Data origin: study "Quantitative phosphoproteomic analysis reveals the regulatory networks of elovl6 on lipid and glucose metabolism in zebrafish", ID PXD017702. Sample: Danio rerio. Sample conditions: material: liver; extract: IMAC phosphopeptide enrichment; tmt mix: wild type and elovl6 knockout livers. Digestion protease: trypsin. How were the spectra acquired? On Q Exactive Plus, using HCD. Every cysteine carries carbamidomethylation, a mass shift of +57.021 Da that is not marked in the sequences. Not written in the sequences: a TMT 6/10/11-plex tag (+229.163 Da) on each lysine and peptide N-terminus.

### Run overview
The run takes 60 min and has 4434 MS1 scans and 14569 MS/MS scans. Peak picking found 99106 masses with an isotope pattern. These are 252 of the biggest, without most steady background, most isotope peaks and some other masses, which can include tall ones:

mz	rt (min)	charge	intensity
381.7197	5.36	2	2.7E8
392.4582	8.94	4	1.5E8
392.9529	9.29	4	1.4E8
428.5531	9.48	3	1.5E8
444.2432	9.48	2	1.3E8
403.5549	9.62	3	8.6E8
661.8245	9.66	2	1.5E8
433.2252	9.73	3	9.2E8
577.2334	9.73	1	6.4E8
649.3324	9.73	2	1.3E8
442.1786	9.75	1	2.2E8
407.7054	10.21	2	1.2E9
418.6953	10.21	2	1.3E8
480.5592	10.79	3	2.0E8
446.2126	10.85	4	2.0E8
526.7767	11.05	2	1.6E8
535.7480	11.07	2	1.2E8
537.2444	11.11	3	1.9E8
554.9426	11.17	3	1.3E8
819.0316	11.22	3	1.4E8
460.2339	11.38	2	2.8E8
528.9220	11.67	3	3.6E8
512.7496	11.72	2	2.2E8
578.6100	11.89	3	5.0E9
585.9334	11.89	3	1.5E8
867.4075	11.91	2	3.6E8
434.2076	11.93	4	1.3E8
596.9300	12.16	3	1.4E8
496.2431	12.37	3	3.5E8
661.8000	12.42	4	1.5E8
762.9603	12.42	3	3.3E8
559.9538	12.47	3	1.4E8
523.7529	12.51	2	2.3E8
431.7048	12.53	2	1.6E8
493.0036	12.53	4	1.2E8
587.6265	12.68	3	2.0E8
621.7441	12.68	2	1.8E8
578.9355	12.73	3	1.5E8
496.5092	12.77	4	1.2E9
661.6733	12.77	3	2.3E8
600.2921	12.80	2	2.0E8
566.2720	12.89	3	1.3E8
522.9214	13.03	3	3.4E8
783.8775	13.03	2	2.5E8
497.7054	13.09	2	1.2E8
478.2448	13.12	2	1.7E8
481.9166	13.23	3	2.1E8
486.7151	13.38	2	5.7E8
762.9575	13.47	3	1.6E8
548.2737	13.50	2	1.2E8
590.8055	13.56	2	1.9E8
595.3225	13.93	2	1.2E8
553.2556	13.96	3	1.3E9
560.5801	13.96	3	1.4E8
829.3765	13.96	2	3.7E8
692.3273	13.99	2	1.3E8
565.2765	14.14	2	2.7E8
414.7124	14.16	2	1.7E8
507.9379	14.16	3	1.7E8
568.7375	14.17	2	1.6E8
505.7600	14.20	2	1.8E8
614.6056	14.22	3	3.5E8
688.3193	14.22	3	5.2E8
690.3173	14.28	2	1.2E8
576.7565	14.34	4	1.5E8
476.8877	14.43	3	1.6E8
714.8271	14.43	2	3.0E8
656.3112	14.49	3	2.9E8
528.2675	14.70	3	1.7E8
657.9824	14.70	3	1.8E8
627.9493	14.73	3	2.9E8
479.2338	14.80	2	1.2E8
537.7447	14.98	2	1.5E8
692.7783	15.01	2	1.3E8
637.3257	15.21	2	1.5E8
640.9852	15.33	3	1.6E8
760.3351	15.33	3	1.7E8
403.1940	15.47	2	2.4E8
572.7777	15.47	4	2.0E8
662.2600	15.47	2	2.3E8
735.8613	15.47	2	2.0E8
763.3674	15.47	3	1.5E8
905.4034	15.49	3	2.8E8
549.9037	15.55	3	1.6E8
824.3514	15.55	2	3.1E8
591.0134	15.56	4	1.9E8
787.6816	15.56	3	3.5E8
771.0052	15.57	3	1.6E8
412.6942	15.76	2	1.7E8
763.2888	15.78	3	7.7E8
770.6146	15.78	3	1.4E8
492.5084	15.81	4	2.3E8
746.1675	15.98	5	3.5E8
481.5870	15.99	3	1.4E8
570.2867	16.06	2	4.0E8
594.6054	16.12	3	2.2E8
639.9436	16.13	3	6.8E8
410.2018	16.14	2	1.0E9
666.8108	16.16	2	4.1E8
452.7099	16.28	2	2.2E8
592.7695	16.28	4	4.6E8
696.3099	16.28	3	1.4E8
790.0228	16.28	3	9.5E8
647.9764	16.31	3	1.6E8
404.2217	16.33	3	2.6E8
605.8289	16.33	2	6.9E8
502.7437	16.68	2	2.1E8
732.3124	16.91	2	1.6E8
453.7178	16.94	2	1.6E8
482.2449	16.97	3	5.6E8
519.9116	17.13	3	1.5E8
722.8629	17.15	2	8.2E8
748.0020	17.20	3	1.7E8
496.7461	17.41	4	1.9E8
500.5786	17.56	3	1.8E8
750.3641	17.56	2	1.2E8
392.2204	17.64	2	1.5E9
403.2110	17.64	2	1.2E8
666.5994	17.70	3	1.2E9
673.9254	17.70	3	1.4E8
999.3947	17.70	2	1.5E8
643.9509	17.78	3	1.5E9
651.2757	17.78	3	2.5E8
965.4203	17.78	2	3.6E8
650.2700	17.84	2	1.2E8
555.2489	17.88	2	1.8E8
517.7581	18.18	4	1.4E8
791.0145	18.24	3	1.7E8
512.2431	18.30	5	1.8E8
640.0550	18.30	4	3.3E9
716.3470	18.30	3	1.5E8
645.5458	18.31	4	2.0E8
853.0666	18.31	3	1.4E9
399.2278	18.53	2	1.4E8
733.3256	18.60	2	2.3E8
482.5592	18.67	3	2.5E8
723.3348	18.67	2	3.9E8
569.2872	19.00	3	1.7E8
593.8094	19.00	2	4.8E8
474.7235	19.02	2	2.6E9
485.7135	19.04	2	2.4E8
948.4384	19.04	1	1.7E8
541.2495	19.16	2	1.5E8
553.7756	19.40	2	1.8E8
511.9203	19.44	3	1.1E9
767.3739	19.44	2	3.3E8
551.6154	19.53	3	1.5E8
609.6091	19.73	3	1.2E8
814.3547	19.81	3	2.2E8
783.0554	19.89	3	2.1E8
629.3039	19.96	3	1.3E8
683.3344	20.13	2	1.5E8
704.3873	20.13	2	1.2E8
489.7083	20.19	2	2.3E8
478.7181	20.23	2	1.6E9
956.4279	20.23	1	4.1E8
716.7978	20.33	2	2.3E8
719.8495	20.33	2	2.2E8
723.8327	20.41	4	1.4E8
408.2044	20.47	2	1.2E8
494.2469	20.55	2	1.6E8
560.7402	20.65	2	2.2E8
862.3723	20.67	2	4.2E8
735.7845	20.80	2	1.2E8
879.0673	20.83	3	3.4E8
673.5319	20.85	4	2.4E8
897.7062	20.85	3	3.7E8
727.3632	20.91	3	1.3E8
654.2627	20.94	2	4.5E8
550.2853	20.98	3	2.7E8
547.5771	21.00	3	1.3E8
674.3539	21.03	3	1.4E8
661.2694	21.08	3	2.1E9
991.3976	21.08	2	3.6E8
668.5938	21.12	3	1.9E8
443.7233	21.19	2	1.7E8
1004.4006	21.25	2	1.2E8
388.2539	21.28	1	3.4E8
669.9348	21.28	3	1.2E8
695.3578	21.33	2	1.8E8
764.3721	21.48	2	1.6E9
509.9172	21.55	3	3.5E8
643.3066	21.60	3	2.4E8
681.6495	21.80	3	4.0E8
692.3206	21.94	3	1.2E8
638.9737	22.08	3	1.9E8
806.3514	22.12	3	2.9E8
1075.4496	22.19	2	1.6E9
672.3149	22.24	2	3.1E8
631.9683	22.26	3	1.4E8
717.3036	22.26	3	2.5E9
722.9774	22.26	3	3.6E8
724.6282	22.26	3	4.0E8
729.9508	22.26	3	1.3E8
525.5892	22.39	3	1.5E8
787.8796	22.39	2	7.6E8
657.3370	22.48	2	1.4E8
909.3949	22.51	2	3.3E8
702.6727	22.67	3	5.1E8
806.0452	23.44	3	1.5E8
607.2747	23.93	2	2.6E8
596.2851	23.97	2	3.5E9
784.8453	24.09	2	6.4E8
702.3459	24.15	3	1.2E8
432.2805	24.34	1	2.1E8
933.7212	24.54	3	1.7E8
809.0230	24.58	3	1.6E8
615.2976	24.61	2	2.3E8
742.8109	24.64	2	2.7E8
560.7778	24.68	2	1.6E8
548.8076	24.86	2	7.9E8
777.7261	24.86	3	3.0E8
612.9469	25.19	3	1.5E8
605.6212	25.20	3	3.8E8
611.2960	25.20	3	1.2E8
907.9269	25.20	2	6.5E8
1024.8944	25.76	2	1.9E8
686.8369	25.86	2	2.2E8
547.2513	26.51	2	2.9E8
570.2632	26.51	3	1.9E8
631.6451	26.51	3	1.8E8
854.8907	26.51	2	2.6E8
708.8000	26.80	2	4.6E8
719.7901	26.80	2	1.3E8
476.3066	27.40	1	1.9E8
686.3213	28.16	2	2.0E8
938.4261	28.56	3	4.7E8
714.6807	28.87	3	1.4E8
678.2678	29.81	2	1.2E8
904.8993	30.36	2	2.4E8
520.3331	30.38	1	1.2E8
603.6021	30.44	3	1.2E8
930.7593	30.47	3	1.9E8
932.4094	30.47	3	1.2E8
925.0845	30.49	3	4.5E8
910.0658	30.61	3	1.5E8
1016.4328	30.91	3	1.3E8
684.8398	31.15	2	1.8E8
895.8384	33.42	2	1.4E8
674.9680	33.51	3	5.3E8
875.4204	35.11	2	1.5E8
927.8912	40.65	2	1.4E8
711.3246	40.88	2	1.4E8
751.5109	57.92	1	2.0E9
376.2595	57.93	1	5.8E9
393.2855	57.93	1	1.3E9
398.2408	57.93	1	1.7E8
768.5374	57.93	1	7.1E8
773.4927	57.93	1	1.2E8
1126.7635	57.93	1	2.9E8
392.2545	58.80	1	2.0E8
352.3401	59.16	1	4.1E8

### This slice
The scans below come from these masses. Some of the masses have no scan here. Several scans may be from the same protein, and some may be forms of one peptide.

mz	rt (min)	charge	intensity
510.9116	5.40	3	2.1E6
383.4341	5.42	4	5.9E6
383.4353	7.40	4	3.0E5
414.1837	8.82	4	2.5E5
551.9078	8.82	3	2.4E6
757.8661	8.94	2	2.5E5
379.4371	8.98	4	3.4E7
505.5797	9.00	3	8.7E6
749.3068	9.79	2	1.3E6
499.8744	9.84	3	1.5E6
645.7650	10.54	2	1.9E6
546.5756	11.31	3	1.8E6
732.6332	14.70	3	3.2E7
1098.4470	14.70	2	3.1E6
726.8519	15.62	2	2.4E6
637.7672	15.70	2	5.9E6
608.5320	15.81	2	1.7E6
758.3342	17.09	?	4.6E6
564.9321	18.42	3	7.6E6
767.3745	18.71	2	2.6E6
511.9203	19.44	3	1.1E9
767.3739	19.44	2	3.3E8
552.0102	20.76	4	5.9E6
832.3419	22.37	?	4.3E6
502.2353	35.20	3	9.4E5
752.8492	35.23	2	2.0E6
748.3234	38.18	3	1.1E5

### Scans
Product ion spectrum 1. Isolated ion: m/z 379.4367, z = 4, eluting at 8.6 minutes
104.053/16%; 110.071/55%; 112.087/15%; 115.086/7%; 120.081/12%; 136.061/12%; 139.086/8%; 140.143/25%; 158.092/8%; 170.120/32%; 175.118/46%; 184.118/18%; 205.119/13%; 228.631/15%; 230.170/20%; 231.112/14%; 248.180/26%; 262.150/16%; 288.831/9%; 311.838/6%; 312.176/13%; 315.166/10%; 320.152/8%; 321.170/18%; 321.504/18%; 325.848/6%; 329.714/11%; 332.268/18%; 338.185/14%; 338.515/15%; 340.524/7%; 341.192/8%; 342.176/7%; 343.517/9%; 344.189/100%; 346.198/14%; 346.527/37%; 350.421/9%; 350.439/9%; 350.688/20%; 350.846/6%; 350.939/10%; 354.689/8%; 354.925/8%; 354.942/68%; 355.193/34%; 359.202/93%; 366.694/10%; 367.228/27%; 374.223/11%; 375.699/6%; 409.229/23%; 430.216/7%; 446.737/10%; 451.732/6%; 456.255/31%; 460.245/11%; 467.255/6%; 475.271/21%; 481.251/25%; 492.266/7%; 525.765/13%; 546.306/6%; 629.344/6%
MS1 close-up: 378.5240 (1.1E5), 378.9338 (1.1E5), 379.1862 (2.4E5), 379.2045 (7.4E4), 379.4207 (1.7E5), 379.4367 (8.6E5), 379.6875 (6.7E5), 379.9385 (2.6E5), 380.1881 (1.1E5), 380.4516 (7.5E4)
Sequence: HMTRHS[+79.9663]PPSR (98%)
Assignments:
mz,ion
359.202,y3
354.942,precursor-H3PO4++++
110.071,H immonium
175.118,y1
355.193,precursor-H3PO4++++ M+1
456.255,y4
367.228,b1
481.251,b6-H3PO4++
230.170,tag ion
184.118,b1++
262.150,y2
104.053,M immonium
112.087,R-NH3 immonium
228.631,y4++
525.765,y9-H3PO4++
460.245,y8-H3PO4++
446.737,b5++
158.092,y1-NH3
341.192,y3-H2O
342.176,y3-NH3

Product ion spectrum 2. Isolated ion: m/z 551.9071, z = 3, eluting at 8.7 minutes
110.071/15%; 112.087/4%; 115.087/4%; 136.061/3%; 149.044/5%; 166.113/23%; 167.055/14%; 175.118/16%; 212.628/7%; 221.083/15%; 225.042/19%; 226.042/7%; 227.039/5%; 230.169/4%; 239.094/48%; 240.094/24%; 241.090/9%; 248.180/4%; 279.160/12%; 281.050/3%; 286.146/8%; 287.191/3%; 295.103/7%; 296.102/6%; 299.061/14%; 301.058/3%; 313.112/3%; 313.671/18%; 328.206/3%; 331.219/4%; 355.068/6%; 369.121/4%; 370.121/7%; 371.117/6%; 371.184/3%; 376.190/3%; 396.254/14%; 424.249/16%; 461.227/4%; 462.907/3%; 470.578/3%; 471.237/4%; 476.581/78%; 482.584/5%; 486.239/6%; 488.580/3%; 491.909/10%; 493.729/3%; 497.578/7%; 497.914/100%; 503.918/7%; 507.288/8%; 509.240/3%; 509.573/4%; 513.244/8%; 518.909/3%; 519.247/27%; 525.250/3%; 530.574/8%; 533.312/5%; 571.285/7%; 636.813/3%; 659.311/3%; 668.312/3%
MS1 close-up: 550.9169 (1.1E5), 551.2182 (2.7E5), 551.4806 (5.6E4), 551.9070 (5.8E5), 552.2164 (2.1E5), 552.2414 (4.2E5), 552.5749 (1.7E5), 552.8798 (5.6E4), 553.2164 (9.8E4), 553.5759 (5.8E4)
Sequence: GHM[+15.9949]PM[+15.9949]DS[+79.9663]PERR (99%)
Assignments:
mz,ion
519.247,precursor-H3PO4+++
166.113,y2++
313.671,y5-H3PO4++
175.118,y1
424.249,b2
110.071,H immonium
396.254,a2
279.160,y4++
507.288,b3-CH4SO
286.146,b3++
530.574,precursor-CH4SO+++
571.285,b3
212.628,b2++
331.219,y2
230.169,tag ion
112.087,R-NH3 immonium
287.191,b1
371.184,y6-H3PO4++

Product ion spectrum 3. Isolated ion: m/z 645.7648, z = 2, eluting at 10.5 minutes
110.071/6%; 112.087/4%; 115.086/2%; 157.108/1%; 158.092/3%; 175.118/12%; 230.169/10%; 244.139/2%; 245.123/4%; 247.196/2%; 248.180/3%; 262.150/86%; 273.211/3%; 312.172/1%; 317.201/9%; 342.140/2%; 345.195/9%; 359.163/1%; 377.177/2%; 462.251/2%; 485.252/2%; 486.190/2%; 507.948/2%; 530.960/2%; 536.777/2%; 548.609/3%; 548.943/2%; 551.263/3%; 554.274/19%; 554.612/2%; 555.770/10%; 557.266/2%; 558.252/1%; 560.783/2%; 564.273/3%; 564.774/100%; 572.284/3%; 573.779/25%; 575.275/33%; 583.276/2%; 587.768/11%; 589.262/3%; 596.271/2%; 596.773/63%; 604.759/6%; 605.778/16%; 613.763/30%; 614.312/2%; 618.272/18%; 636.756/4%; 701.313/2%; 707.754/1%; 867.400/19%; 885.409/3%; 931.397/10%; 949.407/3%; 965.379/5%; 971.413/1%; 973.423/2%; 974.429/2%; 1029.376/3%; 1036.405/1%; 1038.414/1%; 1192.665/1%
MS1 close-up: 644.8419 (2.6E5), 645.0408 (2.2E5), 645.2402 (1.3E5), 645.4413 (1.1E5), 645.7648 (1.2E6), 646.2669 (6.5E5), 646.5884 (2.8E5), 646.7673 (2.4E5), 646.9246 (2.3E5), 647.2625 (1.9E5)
Sequence: DM[+15.9949]GS[+79.9663]PTDSR (99%)
Assignments:
mz,ion
262.150,y2
596.773,precursor-H3PO4++
575.275,y5
613.763,precursor-CH4SO++
618.272,b4-H3PO4
175.118,y1
931.397,b7-H3PO4
230.169,tag ion
345.195,b1
317.201,a1
965.379,b7-CH4SO
245.123,y2-NH3
636.756,precursor-H2O++
112.087,R-NH3 immonium
1029.376,b7
158.092,y1-NH3
557.266,y5-H2O
244.139,y2-H2O
377.177,y3
701.313,y7-H3PO4
485.252,b3-CH4SO
359.163,y3-H2O
558.252,y5-NH3
157.108,y1-H2O

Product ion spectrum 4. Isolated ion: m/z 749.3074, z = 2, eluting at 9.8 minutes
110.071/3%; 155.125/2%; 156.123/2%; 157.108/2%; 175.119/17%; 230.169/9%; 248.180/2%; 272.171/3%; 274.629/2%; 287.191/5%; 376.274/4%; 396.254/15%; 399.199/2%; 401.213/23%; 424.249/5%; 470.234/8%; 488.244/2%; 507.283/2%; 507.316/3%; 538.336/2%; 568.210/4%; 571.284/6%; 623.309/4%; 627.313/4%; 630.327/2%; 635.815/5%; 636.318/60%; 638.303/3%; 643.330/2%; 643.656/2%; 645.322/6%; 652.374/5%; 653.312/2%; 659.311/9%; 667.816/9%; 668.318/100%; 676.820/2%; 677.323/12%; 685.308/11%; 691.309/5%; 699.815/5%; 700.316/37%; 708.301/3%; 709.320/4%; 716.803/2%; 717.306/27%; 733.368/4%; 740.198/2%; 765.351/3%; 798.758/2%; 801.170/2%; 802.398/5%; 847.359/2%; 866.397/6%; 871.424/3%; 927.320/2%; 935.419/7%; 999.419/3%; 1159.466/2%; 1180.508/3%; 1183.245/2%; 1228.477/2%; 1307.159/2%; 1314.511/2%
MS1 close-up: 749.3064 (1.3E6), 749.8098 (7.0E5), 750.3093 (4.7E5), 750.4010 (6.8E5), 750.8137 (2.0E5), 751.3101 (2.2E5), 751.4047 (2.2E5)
Against scan 2, the neutral mass is about 156.10 Da lighter. Recurring here: that scan's b1, b2, b3 and y1.
Sequence: GHM[+15.9949]PM[+15.9949]DS[+79.9663]PER (99%)
Assignments:
mz,ion
700.316,precursor-H3PO4++
717.306,precursor-CH4SO++
401.213,y3
175.119,y1
396.254,a2
230.169,tag ion
470.234,y4-H3PO4
866.397,b6-CH4SO
571.284,b3
424.249,b2
287.191,b1
568.210,y4
999.419,b7-H3PO4
110.071,H immonium
507.283,b3-CH4SO
927.320,y7
157.108,y1-H2O

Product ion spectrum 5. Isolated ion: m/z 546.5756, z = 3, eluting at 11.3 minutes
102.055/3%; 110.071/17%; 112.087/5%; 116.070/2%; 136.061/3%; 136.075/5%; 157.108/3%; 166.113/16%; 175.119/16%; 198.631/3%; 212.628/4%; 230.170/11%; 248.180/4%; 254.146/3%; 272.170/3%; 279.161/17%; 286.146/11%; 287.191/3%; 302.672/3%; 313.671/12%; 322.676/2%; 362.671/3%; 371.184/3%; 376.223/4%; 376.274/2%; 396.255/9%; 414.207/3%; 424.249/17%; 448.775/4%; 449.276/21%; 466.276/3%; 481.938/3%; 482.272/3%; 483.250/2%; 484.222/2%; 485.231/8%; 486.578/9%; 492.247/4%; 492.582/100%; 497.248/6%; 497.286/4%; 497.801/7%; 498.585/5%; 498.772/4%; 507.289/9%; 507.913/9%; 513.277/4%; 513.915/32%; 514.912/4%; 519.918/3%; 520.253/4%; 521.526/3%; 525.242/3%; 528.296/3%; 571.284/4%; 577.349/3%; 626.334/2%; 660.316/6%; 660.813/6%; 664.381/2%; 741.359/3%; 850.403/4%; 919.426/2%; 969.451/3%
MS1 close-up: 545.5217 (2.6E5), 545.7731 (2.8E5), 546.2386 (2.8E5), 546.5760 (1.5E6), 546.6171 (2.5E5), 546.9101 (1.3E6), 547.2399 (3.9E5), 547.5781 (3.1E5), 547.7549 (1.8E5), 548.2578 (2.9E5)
Against scan 2, the neutral mass is about 15.99 Da lighter. Recurring here: scan 2's b1, b2, b2++, b3, b3++, y1, y2++ and y4++.
Sequence: GHM[+15.9949]PMDS[+79.9663]PERR (99%)
Assignments:
mz,ion
513.915,precursor-H3PO4+++
110.071,H immonium
424.249,b2
279.161,y4++
175.119,y1
166.113,y2++
313.671,y5-H3PO4++
230.170,tag ion
286.146,b3++
507.289,b3-CH4SO
396.255,a2
485.231,y8-H3PO4++
112.087,R-NH3 immonium
212.628,b2++
850.403,b6-CH4SO
571.284,b3
969.451,y8-H3PO4
741.359,y6-H3PO4
287.191,b1
371.184,y6-H3PO4++
102.055,E immonium
157.108,y1-H2O
525.242,precursor-CH4SO+++
626.334,y5-H3PO4

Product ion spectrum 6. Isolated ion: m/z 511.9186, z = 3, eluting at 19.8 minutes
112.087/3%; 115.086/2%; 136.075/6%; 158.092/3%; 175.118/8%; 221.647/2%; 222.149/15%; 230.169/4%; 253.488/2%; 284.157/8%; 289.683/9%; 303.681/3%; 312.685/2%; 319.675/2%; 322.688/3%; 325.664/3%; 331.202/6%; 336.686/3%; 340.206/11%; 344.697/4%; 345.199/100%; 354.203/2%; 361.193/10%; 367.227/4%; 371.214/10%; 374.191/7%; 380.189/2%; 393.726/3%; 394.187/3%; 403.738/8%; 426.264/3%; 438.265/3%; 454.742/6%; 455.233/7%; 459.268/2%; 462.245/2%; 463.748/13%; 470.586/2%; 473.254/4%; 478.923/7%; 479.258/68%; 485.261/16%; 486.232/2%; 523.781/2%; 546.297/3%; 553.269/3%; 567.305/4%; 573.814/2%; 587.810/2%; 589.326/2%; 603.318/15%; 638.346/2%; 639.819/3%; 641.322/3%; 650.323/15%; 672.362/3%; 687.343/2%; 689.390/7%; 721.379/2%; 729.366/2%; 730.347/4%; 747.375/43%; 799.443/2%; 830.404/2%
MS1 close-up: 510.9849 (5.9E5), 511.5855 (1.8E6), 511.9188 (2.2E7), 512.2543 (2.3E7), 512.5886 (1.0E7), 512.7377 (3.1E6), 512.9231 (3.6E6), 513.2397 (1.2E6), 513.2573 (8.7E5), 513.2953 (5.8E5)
Sequence: GRYT[+79.9663]PPYQSR (99%)
Assignments:
mz,ion
345.199,b4-H3PO4++
479.258,precursor-H3PO4+++
747.375,y6
222.149,b2++
650.323,y5
175.118,y1
689.390,b4-H3PO4
374.191,y6++
136.075,Y immonium
730.347,y6-NH3
230.169,tag ion
394.187,b4++
158.092,y1-NH3
303.681,b3++
112.087,R-NH3 immonium
325.664,y5++
426.264,b2-NH3
553.269,y4
393.726,b5-H3PO4++
523.781,b7-H3PO4++
729.366,y6-H2O
486.232,internal-PPYQ
830.404,y7-H3PO4
587.810,b8-H3PO4++
589.326,b3-NH3

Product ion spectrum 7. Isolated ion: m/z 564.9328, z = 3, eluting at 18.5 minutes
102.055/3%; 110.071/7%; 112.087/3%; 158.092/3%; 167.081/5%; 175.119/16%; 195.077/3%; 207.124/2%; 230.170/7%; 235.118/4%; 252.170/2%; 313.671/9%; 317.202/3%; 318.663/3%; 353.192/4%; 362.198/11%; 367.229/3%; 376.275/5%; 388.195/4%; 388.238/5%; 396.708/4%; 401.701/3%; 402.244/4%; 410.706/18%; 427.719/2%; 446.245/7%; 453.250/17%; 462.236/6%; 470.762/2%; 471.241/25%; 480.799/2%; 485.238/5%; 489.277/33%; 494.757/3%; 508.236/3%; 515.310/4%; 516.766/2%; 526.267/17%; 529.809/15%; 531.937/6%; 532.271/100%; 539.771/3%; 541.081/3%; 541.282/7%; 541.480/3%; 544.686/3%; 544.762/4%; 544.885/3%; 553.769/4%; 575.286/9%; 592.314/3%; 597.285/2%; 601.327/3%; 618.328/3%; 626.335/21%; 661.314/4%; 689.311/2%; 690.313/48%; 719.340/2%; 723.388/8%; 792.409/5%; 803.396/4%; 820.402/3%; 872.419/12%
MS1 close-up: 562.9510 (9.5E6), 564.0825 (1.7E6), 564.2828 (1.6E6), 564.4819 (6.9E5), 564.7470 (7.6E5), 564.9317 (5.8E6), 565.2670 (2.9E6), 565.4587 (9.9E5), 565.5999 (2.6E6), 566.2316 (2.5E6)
Sequence: SEEDLS[+79.9663]PHSQVR (99%)
Assignments:
mz,ion
532.271,precursor-H3PO4+++
690.313,b4
489.277,y4
626.335,y5
453.250,y8-H3PO4++
175.119,y1
872.419,b6-H3PO4
362.198,y6++
575.286,b3
313.671,y5++
723.388,y6
230.170,tag ion
110.071,H immonium
446.245,b2
792.409,y7-H3PO4
553.769,b8-H3PO4++
353.192,y6-H2O++
803.396,b5
235.118,internal-PH
402.244,y3
661.314,b10-H3PO4++
396.708,y7-H3PO4++
158.092,y1-NH3
317.202,b1
102.055,E immonium
112.087,R-NH3 immonium
207.124,internal-PH-CO
597.285,b9-H3PO4++

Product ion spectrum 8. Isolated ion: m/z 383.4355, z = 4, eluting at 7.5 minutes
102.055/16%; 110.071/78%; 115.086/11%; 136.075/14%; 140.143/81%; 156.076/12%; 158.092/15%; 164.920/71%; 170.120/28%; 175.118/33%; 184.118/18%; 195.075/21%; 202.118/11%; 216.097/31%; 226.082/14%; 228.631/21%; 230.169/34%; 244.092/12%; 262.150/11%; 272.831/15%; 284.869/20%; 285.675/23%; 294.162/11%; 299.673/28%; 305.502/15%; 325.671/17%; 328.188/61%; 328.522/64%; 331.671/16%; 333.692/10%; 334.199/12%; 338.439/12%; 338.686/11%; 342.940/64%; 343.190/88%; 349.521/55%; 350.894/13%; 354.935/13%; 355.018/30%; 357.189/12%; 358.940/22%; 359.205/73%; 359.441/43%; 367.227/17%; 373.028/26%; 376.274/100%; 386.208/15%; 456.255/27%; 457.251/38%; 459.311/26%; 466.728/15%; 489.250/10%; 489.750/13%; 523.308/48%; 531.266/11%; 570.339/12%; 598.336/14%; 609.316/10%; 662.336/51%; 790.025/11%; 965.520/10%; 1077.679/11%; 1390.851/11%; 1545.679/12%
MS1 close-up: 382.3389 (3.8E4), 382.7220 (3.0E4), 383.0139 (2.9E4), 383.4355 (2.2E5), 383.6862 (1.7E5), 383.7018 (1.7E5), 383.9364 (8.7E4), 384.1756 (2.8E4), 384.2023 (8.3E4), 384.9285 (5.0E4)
Compared with scan 1, the neutral mass is about 16.00 Da heavier. Shared peaks include scan 1's b1, b1++, y1, y2, y3, y4 and y4++.
Sequence: HM[+15.9949]TRHS[+79.9663]PPSR (99%)
Assignments:
mz,ion
110.071,H immonium
359.205,y3
662.336,y6-H3PO4
230.169,tag ion
175.118,y1
456.255,y4
358.940,precursor-H3PO4++++
228.631,y4++
184.118,b1++
367.227,b1
331.671,y6-H3PO4++
386.208,b4++
158.092,y1-NH3
489.750,b6-H3PO4++ M+1
262.150,y2
489.250,b6-H3PO4++

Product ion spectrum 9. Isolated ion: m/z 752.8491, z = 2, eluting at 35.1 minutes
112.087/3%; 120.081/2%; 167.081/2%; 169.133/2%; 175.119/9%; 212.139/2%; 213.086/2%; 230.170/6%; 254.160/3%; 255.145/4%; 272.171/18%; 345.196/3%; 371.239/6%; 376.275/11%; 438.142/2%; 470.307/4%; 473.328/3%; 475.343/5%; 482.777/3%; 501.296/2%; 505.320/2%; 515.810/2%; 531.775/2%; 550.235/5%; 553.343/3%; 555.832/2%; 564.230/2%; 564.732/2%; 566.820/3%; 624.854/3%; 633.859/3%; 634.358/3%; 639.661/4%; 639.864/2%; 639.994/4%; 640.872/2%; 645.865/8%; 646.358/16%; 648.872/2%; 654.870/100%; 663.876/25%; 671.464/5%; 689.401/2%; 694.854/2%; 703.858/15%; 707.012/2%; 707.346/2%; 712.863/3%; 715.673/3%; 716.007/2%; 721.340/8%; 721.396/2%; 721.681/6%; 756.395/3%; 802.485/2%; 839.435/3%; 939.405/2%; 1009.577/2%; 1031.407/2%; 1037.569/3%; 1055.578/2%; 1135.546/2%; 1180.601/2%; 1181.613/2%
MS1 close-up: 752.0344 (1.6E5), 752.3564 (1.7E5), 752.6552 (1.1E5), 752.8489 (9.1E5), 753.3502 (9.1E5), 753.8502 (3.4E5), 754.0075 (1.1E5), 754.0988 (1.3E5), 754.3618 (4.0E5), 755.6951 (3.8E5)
Sequence: DRWS[+79.9663]T[+79.9663]VVPR (99%)
Assignments:
mz,ion
272.171,y2
703.858,precursor-H3PO4++
175.119,y1
371.239,y3
230.170,tag ion
470.307,y4
255.145,y2-NH3
254.160,y2-H2O
756.395,b4-H3PO4
345.196,b1
112.087,R-NH3 immonium
553.343,y5-H3PO4
501.296,b2
1135.546,b7-H3PO4

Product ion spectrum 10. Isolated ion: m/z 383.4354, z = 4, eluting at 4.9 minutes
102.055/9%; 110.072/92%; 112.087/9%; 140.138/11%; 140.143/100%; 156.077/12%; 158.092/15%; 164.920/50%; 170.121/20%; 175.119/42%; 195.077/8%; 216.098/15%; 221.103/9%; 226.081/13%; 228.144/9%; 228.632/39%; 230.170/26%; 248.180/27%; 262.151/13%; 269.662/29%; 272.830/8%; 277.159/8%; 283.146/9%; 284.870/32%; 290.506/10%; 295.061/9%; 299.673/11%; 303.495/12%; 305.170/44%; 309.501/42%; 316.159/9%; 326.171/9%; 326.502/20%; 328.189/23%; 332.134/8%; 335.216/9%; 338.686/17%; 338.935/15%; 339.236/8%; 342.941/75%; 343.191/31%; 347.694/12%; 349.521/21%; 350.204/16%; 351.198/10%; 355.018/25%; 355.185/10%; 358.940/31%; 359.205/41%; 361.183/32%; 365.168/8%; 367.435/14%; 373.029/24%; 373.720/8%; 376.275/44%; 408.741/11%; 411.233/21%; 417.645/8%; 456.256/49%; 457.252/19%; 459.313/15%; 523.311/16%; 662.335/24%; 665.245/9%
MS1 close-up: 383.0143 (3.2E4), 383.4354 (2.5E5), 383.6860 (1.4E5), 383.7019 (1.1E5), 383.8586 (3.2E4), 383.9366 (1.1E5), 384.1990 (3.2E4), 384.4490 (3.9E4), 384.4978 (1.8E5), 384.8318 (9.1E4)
The same precursor as scan 8, but 3 min earlier. Shared peaks include scan 8's y1, y2, y3, y4 and y4++.
Sequence: HM[+15.9949]TRHS[+79.9663]PPSR (95%)
Assignments:
mz,ion
110.072,H immonium
456.256,y4
175.119,y1
359.205,y3
228.632,y4++
358.940,precursor-H3PO4++++
230.170,tag ion
662.335,y6-H3PO4
158.092,y1-NH3
367.435,precursor-CH4SO++++
262.151,y2
303.495,b5+++
112.087,R-NH3 immonium
339.236,a1

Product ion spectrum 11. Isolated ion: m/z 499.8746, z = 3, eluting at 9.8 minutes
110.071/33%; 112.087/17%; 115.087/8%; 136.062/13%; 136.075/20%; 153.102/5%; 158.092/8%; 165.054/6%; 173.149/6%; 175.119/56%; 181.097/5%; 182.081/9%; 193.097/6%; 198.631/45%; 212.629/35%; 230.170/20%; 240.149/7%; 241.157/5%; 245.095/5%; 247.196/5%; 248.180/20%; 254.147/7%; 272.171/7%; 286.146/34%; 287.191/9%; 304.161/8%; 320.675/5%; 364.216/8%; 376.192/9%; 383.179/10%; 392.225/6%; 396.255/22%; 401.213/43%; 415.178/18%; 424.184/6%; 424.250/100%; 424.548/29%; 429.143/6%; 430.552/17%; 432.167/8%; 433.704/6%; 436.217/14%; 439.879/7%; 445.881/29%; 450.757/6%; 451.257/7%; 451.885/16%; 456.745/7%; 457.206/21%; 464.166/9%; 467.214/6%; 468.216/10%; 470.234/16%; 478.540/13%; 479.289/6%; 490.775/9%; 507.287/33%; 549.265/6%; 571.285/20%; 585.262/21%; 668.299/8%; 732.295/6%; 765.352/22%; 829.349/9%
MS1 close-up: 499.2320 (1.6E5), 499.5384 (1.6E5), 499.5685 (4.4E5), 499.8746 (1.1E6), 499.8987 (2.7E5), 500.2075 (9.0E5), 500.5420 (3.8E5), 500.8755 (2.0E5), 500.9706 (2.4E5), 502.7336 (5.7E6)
Same neutral mass as scan 4, at another charge and at about the same time. Shared peaks include scan 4's b1, b2, b3, y1 and y3.
Sequence: GHM[+15.9949]PM[+15.9949]DS[+79.9663]PER (99%)
Assignments:
mz,ion
424.250,b2
175.119,y1
401.213,y3
212.629,b2++
286.146,b3++
507.287,b3-CH4SO
110.071,H immonium
396.255,a2
585.262,y5-H3PO4
230.170,tag ion
571.285,b3
415.178,y7-H3PO4++
112.087,R-NH3 immonium
470.234,y4-H3PO4
478.540,precursor-CH4SO+++
287.191,b1
464.166,y7++
829.349,y7-H3PO4
432.167,y7-CH4SO++
158.092,y1-NH3
304.161,y2
732.295,y6-H3PO4
467.214,precursor-H3PO4+++
245.095,internal-M[+15.9949]P

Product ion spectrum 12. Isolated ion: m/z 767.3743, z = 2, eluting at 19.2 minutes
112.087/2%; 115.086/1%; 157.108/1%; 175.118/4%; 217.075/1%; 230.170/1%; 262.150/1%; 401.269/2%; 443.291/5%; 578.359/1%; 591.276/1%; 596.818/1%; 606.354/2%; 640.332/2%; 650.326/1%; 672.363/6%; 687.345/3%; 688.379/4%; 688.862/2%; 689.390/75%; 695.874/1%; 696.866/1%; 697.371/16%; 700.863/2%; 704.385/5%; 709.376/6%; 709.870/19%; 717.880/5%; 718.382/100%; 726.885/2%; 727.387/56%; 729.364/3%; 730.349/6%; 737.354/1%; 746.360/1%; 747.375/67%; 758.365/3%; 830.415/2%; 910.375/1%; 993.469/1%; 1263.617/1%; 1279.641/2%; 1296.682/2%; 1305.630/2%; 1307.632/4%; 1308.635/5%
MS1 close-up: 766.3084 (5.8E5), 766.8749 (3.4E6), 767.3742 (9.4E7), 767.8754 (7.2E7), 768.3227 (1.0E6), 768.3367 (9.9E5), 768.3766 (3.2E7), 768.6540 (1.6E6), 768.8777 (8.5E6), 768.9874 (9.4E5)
Same neutral mass as scan 6, in a different charge state. The peaks in common include scan 6's y1, y5 and y6.
Sequence: GRYT[+79.9663]PPYQSR (99%)
Assignments:
mz,ion
718.382,precursor-H3PO4++
689.390,b4-H3PO4
747.375,y6
730.349,y6-NH3
443.291,b2
175.118,y1
758.365,precursor-H2O++
729.364,y6-H2O
112.087,R-NH3 immonium
830.415,y7-H3PO4
606.354,b3
578.359,a3
650.326,y5
993.469,y8-H3PO4
157.108,y1-H2O
262.150,y2
230.170,tag ion
910.375,y7-H2O

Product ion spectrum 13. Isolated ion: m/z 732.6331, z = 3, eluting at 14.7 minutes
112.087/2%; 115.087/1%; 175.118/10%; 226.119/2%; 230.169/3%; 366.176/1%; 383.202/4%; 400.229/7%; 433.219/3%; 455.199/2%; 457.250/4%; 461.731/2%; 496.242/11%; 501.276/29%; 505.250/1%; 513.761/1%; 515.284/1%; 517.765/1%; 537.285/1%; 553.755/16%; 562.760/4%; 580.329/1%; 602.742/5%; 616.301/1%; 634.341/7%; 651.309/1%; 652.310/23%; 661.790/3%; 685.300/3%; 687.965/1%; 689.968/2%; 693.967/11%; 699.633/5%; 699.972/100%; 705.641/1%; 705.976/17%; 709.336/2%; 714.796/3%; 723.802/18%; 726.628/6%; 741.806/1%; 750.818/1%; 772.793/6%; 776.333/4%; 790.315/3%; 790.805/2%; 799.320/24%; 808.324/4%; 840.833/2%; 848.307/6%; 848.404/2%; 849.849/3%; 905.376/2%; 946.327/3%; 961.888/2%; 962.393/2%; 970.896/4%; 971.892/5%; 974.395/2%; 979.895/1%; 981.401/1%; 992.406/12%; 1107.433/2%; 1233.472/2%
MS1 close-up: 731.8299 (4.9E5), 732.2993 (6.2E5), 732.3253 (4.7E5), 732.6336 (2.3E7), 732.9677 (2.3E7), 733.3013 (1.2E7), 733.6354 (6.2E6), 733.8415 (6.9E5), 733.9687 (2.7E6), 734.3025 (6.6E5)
Sequence: GYSDGRGS[+79.9663]DSECDTPQR (99%)
Assignments:
mz,ion
699.972,precursor-H3PO4+++
501.276,y4
799.320,b13-H3PO4++
652.310,b4
723.802,y13-H3PO4++
553.755,b9-H3PO4++
992.406,y8
496.242,b8-H3PO4++
175.118,y1
400.229,y3
726.628,precursor-H2O+++
848.307,b13++
772.793,y13++
602.742,b9++
383.202,y3-NH3
776.333,y6
433.219,b6++
849.849,b14-H3PO4++
230.169,tag ion
661.790,b11-H3PO4++
226.119,internal-PQ
905.376,y7
1107.433,y9
962.393,b16-H3PO4++
848.404,b6-NH3
1233.472,y11-H3PO4
461.731,b7++
112.087,R-NH3 immonium
974.395,y8-H2O
709.336,b5
616.301,y5
537.285,b3
741.806,b12-H3PO4++

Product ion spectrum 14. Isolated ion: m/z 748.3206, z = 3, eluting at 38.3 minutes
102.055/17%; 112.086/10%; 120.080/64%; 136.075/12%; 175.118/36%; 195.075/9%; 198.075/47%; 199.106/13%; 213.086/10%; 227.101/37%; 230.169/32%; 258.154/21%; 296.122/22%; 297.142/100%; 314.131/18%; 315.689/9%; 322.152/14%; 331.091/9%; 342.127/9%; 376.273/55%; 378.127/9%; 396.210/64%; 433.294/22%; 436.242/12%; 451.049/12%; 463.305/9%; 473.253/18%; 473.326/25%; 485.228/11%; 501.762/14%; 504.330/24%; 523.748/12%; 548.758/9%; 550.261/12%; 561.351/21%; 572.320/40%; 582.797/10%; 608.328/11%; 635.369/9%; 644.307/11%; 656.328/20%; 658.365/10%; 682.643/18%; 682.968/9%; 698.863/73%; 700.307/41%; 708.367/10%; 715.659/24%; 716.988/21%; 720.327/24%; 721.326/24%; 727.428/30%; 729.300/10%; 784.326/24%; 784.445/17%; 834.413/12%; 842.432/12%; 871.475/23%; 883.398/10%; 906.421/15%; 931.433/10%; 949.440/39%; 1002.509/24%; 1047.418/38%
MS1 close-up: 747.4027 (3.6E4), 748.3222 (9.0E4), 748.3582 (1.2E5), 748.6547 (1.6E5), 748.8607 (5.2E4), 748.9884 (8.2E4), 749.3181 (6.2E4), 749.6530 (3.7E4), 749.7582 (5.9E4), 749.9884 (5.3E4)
Sequence: SSS[+79.9663]VFDDPESVSM[+15.9949]IDM[+15.9949]R (55%); else SS[+79.9663]SVFDDPESVSM[+15.9949]IDM[+15.9949]R (30%); else S[+79.9663]SSVFDDPESVSM[+15.9949]IDM[+15.9949]R (15%)
The peaks do not settle the modification site.
Assignments under the best match:
mz,ion
120.080,F immonium
572.320,b4-H3PO4
949.440,b7-H3PO4
1047.418,b7
175.118,y1
230.169,tag ion
715.659,precursor-H3PO4+++
784.326,y6
720.327,y6-CH4SO
296.122,internal-PES-H2O
258.154,y2-CH4SO
473.253,b3-H3PO4
314.131,internal-PES
102.055,E immonium
322.152,y2
550.261,y4
834.413,b6-H3PO4
883.398,y7
112.086,R-NH3 immonium
378.127,internal-FDD
342.127,internal-DPE

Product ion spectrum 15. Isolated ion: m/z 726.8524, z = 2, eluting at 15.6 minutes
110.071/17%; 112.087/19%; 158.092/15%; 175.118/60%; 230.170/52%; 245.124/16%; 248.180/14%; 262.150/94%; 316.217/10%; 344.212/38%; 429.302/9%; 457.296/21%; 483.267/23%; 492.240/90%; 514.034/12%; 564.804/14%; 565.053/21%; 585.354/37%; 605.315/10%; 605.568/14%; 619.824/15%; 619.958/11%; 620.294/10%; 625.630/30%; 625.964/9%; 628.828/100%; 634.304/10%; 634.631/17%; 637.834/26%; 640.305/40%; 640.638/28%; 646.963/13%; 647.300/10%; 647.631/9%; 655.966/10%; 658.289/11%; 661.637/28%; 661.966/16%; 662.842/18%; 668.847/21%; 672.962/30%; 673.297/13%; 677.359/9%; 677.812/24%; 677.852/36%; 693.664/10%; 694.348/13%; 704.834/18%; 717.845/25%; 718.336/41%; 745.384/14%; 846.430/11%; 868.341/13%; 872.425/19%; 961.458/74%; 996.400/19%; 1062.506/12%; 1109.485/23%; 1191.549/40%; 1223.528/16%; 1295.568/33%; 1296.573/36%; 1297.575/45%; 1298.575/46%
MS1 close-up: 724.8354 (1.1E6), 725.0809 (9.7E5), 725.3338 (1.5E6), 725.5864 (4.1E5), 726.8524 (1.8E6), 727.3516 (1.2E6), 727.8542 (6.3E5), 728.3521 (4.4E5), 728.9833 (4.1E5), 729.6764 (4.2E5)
Sequence: NLQCTDTESR (99%)
Assignments:
mz,ion
262.150,y2
492.240,y4
961.458,b6
175.118,y1
230.170,tag ion
718.336,precursor-NH3++
1191.549,b8
344.212,b1
585.354,b3
717.845,precursor-H2O++
1109.485,y9
457.296,b2
996.400,y8
112.087,R-NH3 immonium
245.124,y2-NH3
158.092,y1-NH3
745.384,b4
868.341,y7
1062.506,b7
846.430,b5
316.217,a1
429.302,a2

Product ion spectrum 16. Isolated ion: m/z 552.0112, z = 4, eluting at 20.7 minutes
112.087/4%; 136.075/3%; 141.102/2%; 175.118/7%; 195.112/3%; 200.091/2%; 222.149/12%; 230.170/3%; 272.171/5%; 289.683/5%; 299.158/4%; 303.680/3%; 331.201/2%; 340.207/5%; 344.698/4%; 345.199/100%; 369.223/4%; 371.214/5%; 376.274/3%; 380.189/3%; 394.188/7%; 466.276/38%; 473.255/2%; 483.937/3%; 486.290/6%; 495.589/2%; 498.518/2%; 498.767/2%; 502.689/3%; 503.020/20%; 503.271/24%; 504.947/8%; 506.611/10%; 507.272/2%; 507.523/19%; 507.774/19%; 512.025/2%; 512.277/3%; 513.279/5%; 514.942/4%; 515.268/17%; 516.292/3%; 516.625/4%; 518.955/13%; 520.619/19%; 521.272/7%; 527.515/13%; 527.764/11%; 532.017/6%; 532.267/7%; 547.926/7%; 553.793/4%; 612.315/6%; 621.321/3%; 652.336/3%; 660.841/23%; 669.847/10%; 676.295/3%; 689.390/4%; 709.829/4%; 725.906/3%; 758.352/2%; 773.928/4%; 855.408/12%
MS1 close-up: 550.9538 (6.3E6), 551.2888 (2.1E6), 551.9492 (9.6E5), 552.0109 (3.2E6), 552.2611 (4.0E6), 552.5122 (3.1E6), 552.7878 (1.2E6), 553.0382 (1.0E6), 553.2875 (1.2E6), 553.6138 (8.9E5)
Against scan 6, the neutral mass is about 671.28 Da heavier. Recurring here: scan 6's b2++, b3++, b4++ and y1. Moved by the same mass, divided by the ion's charge: that scan's y6++ to 709.829 (y12++ here).
Sequence: GRYT[+79.9663]PPYQSRGS[+79.9663]PPPR (75%); else GRYT[+79.9663]PPYQS[+79.9663]RGSPPPR (25%)
The peaks do not settle the modification site.
Assignments under the best match:
mz,ion
345.199,b4-H3PO4++
466.276,y4
660.841,y12-H3PO4++
527.515,precursor-H3PO4++++
222.149,b2++
527.764,precursor-H3PO4++++ M+1
175.118,y1
394.188,b4++
612.315,y11-H3PO4++
272.171,y2
689.390,b4-H3PO4
709.829,y12++
112.087,R-NH3 immonium
369.223,y3
303.680,b3++
136.075,Y immonium
230.170,tag ion
195.112,internal-PP

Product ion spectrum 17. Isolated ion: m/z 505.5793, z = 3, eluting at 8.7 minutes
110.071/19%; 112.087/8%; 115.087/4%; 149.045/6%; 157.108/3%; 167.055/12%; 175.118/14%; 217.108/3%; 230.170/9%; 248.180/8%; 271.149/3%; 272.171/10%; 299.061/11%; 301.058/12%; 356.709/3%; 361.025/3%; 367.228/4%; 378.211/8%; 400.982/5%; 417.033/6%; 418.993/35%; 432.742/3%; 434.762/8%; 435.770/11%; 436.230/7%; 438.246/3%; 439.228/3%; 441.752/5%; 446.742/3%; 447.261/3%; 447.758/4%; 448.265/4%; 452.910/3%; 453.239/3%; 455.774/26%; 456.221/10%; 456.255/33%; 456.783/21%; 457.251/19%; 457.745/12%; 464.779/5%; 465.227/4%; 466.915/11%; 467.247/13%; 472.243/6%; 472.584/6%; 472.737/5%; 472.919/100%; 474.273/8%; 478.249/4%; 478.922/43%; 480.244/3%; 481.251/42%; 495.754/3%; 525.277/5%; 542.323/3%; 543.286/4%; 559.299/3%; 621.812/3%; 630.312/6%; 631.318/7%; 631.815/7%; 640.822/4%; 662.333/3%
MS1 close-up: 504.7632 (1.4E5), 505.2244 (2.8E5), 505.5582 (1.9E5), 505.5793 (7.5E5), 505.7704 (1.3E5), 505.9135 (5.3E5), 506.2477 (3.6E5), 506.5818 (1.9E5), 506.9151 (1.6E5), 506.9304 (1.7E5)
Same neutral mass as scan 1, at another charge and at about the same time. Shared peaks include scan 1's b1, b5++, y1 and y4.
Sequence: HMTRHS[+79.9663]PPSR (98%)
Assignments:
mz,ion
472.919,precursor-H3PO4+++
481.251,b6-H3PO4++
456.255,y4
110.071,H immonium
175.118,y1
230.170,tag ion
378.211,b4++
112.087,R-NH3 immonium
525.277,y5-H3PO4
367.228,b1
157.108,y1-H2O
439.228,y4-NH3
662.333,y6-H3PO4
446.742,b5++
438.246,y4-H2O

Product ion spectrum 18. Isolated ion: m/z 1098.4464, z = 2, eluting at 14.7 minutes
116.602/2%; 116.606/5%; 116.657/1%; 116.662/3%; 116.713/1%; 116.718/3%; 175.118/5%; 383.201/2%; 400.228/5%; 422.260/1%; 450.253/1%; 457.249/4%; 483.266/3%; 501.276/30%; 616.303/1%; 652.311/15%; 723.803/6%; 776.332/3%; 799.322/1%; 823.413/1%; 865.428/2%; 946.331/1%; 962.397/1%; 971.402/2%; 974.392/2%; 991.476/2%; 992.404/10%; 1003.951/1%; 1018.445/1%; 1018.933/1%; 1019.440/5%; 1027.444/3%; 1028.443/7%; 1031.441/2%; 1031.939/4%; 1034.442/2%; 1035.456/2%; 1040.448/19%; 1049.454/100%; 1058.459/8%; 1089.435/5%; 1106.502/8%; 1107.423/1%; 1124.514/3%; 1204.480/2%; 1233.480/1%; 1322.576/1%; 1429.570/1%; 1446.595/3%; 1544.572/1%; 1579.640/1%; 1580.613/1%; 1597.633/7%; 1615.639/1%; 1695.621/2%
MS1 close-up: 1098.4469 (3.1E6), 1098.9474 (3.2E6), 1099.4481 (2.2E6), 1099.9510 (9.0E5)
Same neutral mass as scan 13, at another charge and at about the same time. Recurring here: that scan's b4, y1, y3, y4, y5, y6, y8 and y9.
Sequence: GYSDGRGS[+79.9663]DSECDTPQR (98%)
Assignments:
mz,ion
1049.454,precursor-H3PO4++
501.276,y4
652.311,b4
992.404,y8
1106.502,b9-H3PO4
1597.633,b13-H3PO4
723.803,y13-H3PO4++
175.118,y1
400.228,y3
483.266,y4-H2O
776.332,y6
1446.595,y13-H3PO4
1204.480,b9
991.476,b8-H3PO4
383.201,y3-NH3
974.392,y8-H2O
865.428,b6
1695.621,b13
1544.572,y13
1322.576,b11-H3PO4
616.303,y5
799.322,b13-H3PO4++
1107.423,y9
1233.480,y11-H3PO4
422.260,a2
962.397,b16-H3PO4++
450.253,b2

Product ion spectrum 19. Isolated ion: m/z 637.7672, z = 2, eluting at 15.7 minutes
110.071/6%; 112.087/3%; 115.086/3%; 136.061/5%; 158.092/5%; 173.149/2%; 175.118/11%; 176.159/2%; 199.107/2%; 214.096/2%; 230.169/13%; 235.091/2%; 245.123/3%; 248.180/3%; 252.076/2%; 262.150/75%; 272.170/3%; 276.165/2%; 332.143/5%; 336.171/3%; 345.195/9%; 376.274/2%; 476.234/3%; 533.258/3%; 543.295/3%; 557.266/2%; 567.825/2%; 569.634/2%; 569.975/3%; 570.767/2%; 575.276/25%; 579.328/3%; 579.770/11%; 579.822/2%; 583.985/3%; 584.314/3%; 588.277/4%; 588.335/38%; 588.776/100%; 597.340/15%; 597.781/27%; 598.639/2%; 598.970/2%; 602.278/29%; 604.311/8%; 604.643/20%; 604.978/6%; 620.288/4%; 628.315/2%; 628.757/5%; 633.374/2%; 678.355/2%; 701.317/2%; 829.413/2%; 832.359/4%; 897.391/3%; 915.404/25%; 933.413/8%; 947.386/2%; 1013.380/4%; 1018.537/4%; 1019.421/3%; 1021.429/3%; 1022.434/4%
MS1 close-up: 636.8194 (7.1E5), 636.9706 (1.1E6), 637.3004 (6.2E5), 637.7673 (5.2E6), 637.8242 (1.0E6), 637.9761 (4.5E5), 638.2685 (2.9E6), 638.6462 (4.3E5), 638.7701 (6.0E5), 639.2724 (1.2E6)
Against scan 3, the neutral mass is about 16.00 Da lighter. Recurring here: that scan's b1, y1, y2 and y5. Shifted by that mass: scan 3's b7 to 1013.380.
Sequence: DMGS[+79.9663]PTDSR (95%)
Assignments:
mz,ion
588.776,precursor-H3PO4++
262.150,y2
602.278,b4-H3PO4
575.276,y5
915.404,b7-H3PO4
230.169,tag ion
175.118,y1
345.195,b1
628.757,precursor-H2O++
158.092,y1-NH3
832.359,y8-H3PO4
1013.380,b7
533.258,b3
112.087,R-NH3 immonium
245.123,y2-NH3
476.234,b2
557.266,y5-H2O
701.317,y7-H3PO4
199.107,internal-PT

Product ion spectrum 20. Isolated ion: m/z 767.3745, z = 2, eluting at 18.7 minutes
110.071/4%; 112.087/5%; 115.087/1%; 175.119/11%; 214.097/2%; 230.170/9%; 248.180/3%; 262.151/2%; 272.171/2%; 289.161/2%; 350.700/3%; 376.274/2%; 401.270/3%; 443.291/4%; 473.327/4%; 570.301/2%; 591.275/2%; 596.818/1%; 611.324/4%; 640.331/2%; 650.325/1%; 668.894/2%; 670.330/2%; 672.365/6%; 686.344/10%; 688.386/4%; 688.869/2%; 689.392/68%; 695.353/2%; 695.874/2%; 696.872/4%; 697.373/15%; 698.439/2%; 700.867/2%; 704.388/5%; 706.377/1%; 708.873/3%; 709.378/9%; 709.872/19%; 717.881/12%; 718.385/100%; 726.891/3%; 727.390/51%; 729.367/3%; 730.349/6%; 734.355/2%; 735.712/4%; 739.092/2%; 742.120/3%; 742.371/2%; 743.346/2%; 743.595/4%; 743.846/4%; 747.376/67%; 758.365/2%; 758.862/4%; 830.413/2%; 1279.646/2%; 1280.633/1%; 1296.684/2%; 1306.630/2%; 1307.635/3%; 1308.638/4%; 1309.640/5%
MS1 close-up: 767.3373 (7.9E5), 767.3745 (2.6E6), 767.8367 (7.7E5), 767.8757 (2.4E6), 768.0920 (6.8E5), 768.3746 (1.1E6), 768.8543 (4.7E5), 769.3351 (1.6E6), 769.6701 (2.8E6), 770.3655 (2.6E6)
Same precursor as scan 12. Recurring here: that scan's b2, y1, y2, y5 and y6.
Sequence: GRYT[+79.9663]PPYQSR (99%)
Assignments:
mz,ion
718.385,precursor-H3PO4++
689.392,b4-H3PO4
747.376,y6
175.119,y1
230.170,tag ion
730.349,y6-NH3
112.087,R-NH3 immonium
758.862,precursor-NH3++
443.291,b2
729.367,y6-H2O
758.365,precursor-H2O++
830.413,y7-H3PO4
262.151,y2
650.325,y5

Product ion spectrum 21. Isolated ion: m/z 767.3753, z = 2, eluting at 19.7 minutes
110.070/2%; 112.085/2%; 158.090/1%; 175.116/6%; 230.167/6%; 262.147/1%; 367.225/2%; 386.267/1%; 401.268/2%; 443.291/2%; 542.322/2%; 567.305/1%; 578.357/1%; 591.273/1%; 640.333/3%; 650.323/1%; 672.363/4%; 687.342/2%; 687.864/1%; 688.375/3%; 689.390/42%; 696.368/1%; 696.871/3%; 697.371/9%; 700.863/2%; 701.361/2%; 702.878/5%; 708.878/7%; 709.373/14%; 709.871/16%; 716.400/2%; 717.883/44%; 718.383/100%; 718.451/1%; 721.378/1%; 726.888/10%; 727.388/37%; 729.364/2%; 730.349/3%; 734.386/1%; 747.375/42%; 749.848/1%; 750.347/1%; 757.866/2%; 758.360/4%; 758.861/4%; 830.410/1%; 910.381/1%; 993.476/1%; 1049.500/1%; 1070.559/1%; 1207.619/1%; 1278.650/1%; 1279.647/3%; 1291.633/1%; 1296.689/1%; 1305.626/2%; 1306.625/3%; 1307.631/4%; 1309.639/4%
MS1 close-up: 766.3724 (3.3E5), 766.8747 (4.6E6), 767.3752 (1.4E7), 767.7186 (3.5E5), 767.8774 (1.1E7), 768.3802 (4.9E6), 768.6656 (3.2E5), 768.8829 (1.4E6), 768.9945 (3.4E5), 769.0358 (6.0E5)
The same precursor as scan 20. Recurring here: that scan's b2, y1, y2, y5 and y6.
Sequence: GRYT[+79.9663]PPYQSR (98%)
Assignments:
mz,ion
718.383,precursor-H3PO4++
689.390,b4-H3PO4
747.375,y6
175.116,y1
230.167,tag ion
758.861,precursor-NH3++
758.360,precursor-H2O++
730.349,y6-NH3
443.291,b2
729.364,y6-H2O
112.085,R-NH3 immonium
830.410,y7-H3PO4
262.147,y2
910.381,y7-H2O
650.323,y5
578.357,a3
993.476,y8-H3PO4
158.090,y1-NH3

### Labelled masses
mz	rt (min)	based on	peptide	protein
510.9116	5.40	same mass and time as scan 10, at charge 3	HM[+15.9949]TRHS[+79.9663]PPSR	srsf9
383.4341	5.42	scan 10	HM[+15.9949]TRHS[+79.9663]PPSR	srsf9
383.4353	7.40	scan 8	HM[+15.9949]TRHS[+79.9663]PPSR	srsf9
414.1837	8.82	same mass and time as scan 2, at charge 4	GHM[+15.9949]PM[+15.9949]DS[+79.9663]PERR	srgap1a
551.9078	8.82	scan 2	GHM[+15.9949]PM[+15.9949]DS[+79.9663]PERR	srgap1a
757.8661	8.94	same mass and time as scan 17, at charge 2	HMTRHS[+79.9663]PPSR	srsf9
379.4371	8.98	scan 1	HMTRHS[+79.9663]PPSR	srsf9
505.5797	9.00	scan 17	HMTRHS[+79.9663]PPSR	srsf9
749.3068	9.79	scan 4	GHM[+15.9949]PM[+15.9949]DS[+79.9663]PER	srgap1a
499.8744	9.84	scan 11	GHM[+15.9949]PM[+15.9949]DS[+79.9663]PER	srgap1a
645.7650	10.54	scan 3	DM[+15.9949]GS[+79.9663]PTDSR	srgap1a
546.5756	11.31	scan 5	GHM[+15.9949]PMDS[+79.9663]PERR	srgap1a
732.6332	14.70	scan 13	GYSDGRGS[+79.9663]DSECDTPQR	limch1b
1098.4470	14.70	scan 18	GYSDGRGS[+79.9663]DSECDTPQR	limch1b
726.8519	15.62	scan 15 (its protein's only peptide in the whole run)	NLQCTDTESR	lrp1ab (rests on one peptide)
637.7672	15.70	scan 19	DMGS[+79.9663]PTDSR	srgap1a
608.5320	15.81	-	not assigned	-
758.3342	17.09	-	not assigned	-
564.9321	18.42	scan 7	SEEDLS[+79.9663]PHSQVR	limch1b
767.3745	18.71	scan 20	GRYT[+79.9663]PPYQSR	srsf9
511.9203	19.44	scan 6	GRYT[+79.9663]PPYQSR	srsf9
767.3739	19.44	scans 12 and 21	GRYT[+79.9663]PPYQSR	srsf9
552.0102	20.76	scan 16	GRYT[+79.9663]PPYQSRGS[+79.9663]PPPR (site uncertain)	srsf9
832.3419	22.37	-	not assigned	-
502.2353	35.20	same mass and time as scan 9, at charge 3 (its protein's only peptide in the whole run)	DRWS[+79.9663]T[+79.9663]VVPR	trpv4 (rests on one peptide)
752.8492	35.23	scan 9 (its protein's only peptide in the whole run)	DRWS[+79.9663]T[+79.9663]VVPR	trpv4 (rests on one peptide)
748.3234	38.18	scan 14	SSS[+79.9663]VFDDPESVSM[+15.9949]IDM[+15.9949]R (site uncertain)	limch1b

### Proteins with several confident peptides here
- Scans 1, 6, 8, 10, 12, 16, 17, 20 and 21: 3 peptides of Serine/arginine-rich splicing factor 9 (srsf9, F1QVC6). These scans cover residues 199-214 and 221-230 of its 245 residues.
- Scans 2, 3, 4, 5, 11 and 19: 3 peptides of SLIT-ROBO Rho GTPase-activating protein 1 (srgap1a, A0A8M6Z228). These scans cover residues 836-844 and 906-916 of its 1096 residues.
- Scans 7, 13, 14 and 18: 3 peptides of LIM and calponin homology domains-containing protein 1 isoform X13 (limch1b, A0A8M3AHT4). These scans cover residues 240-256 and 332-360 of its 1083 residues.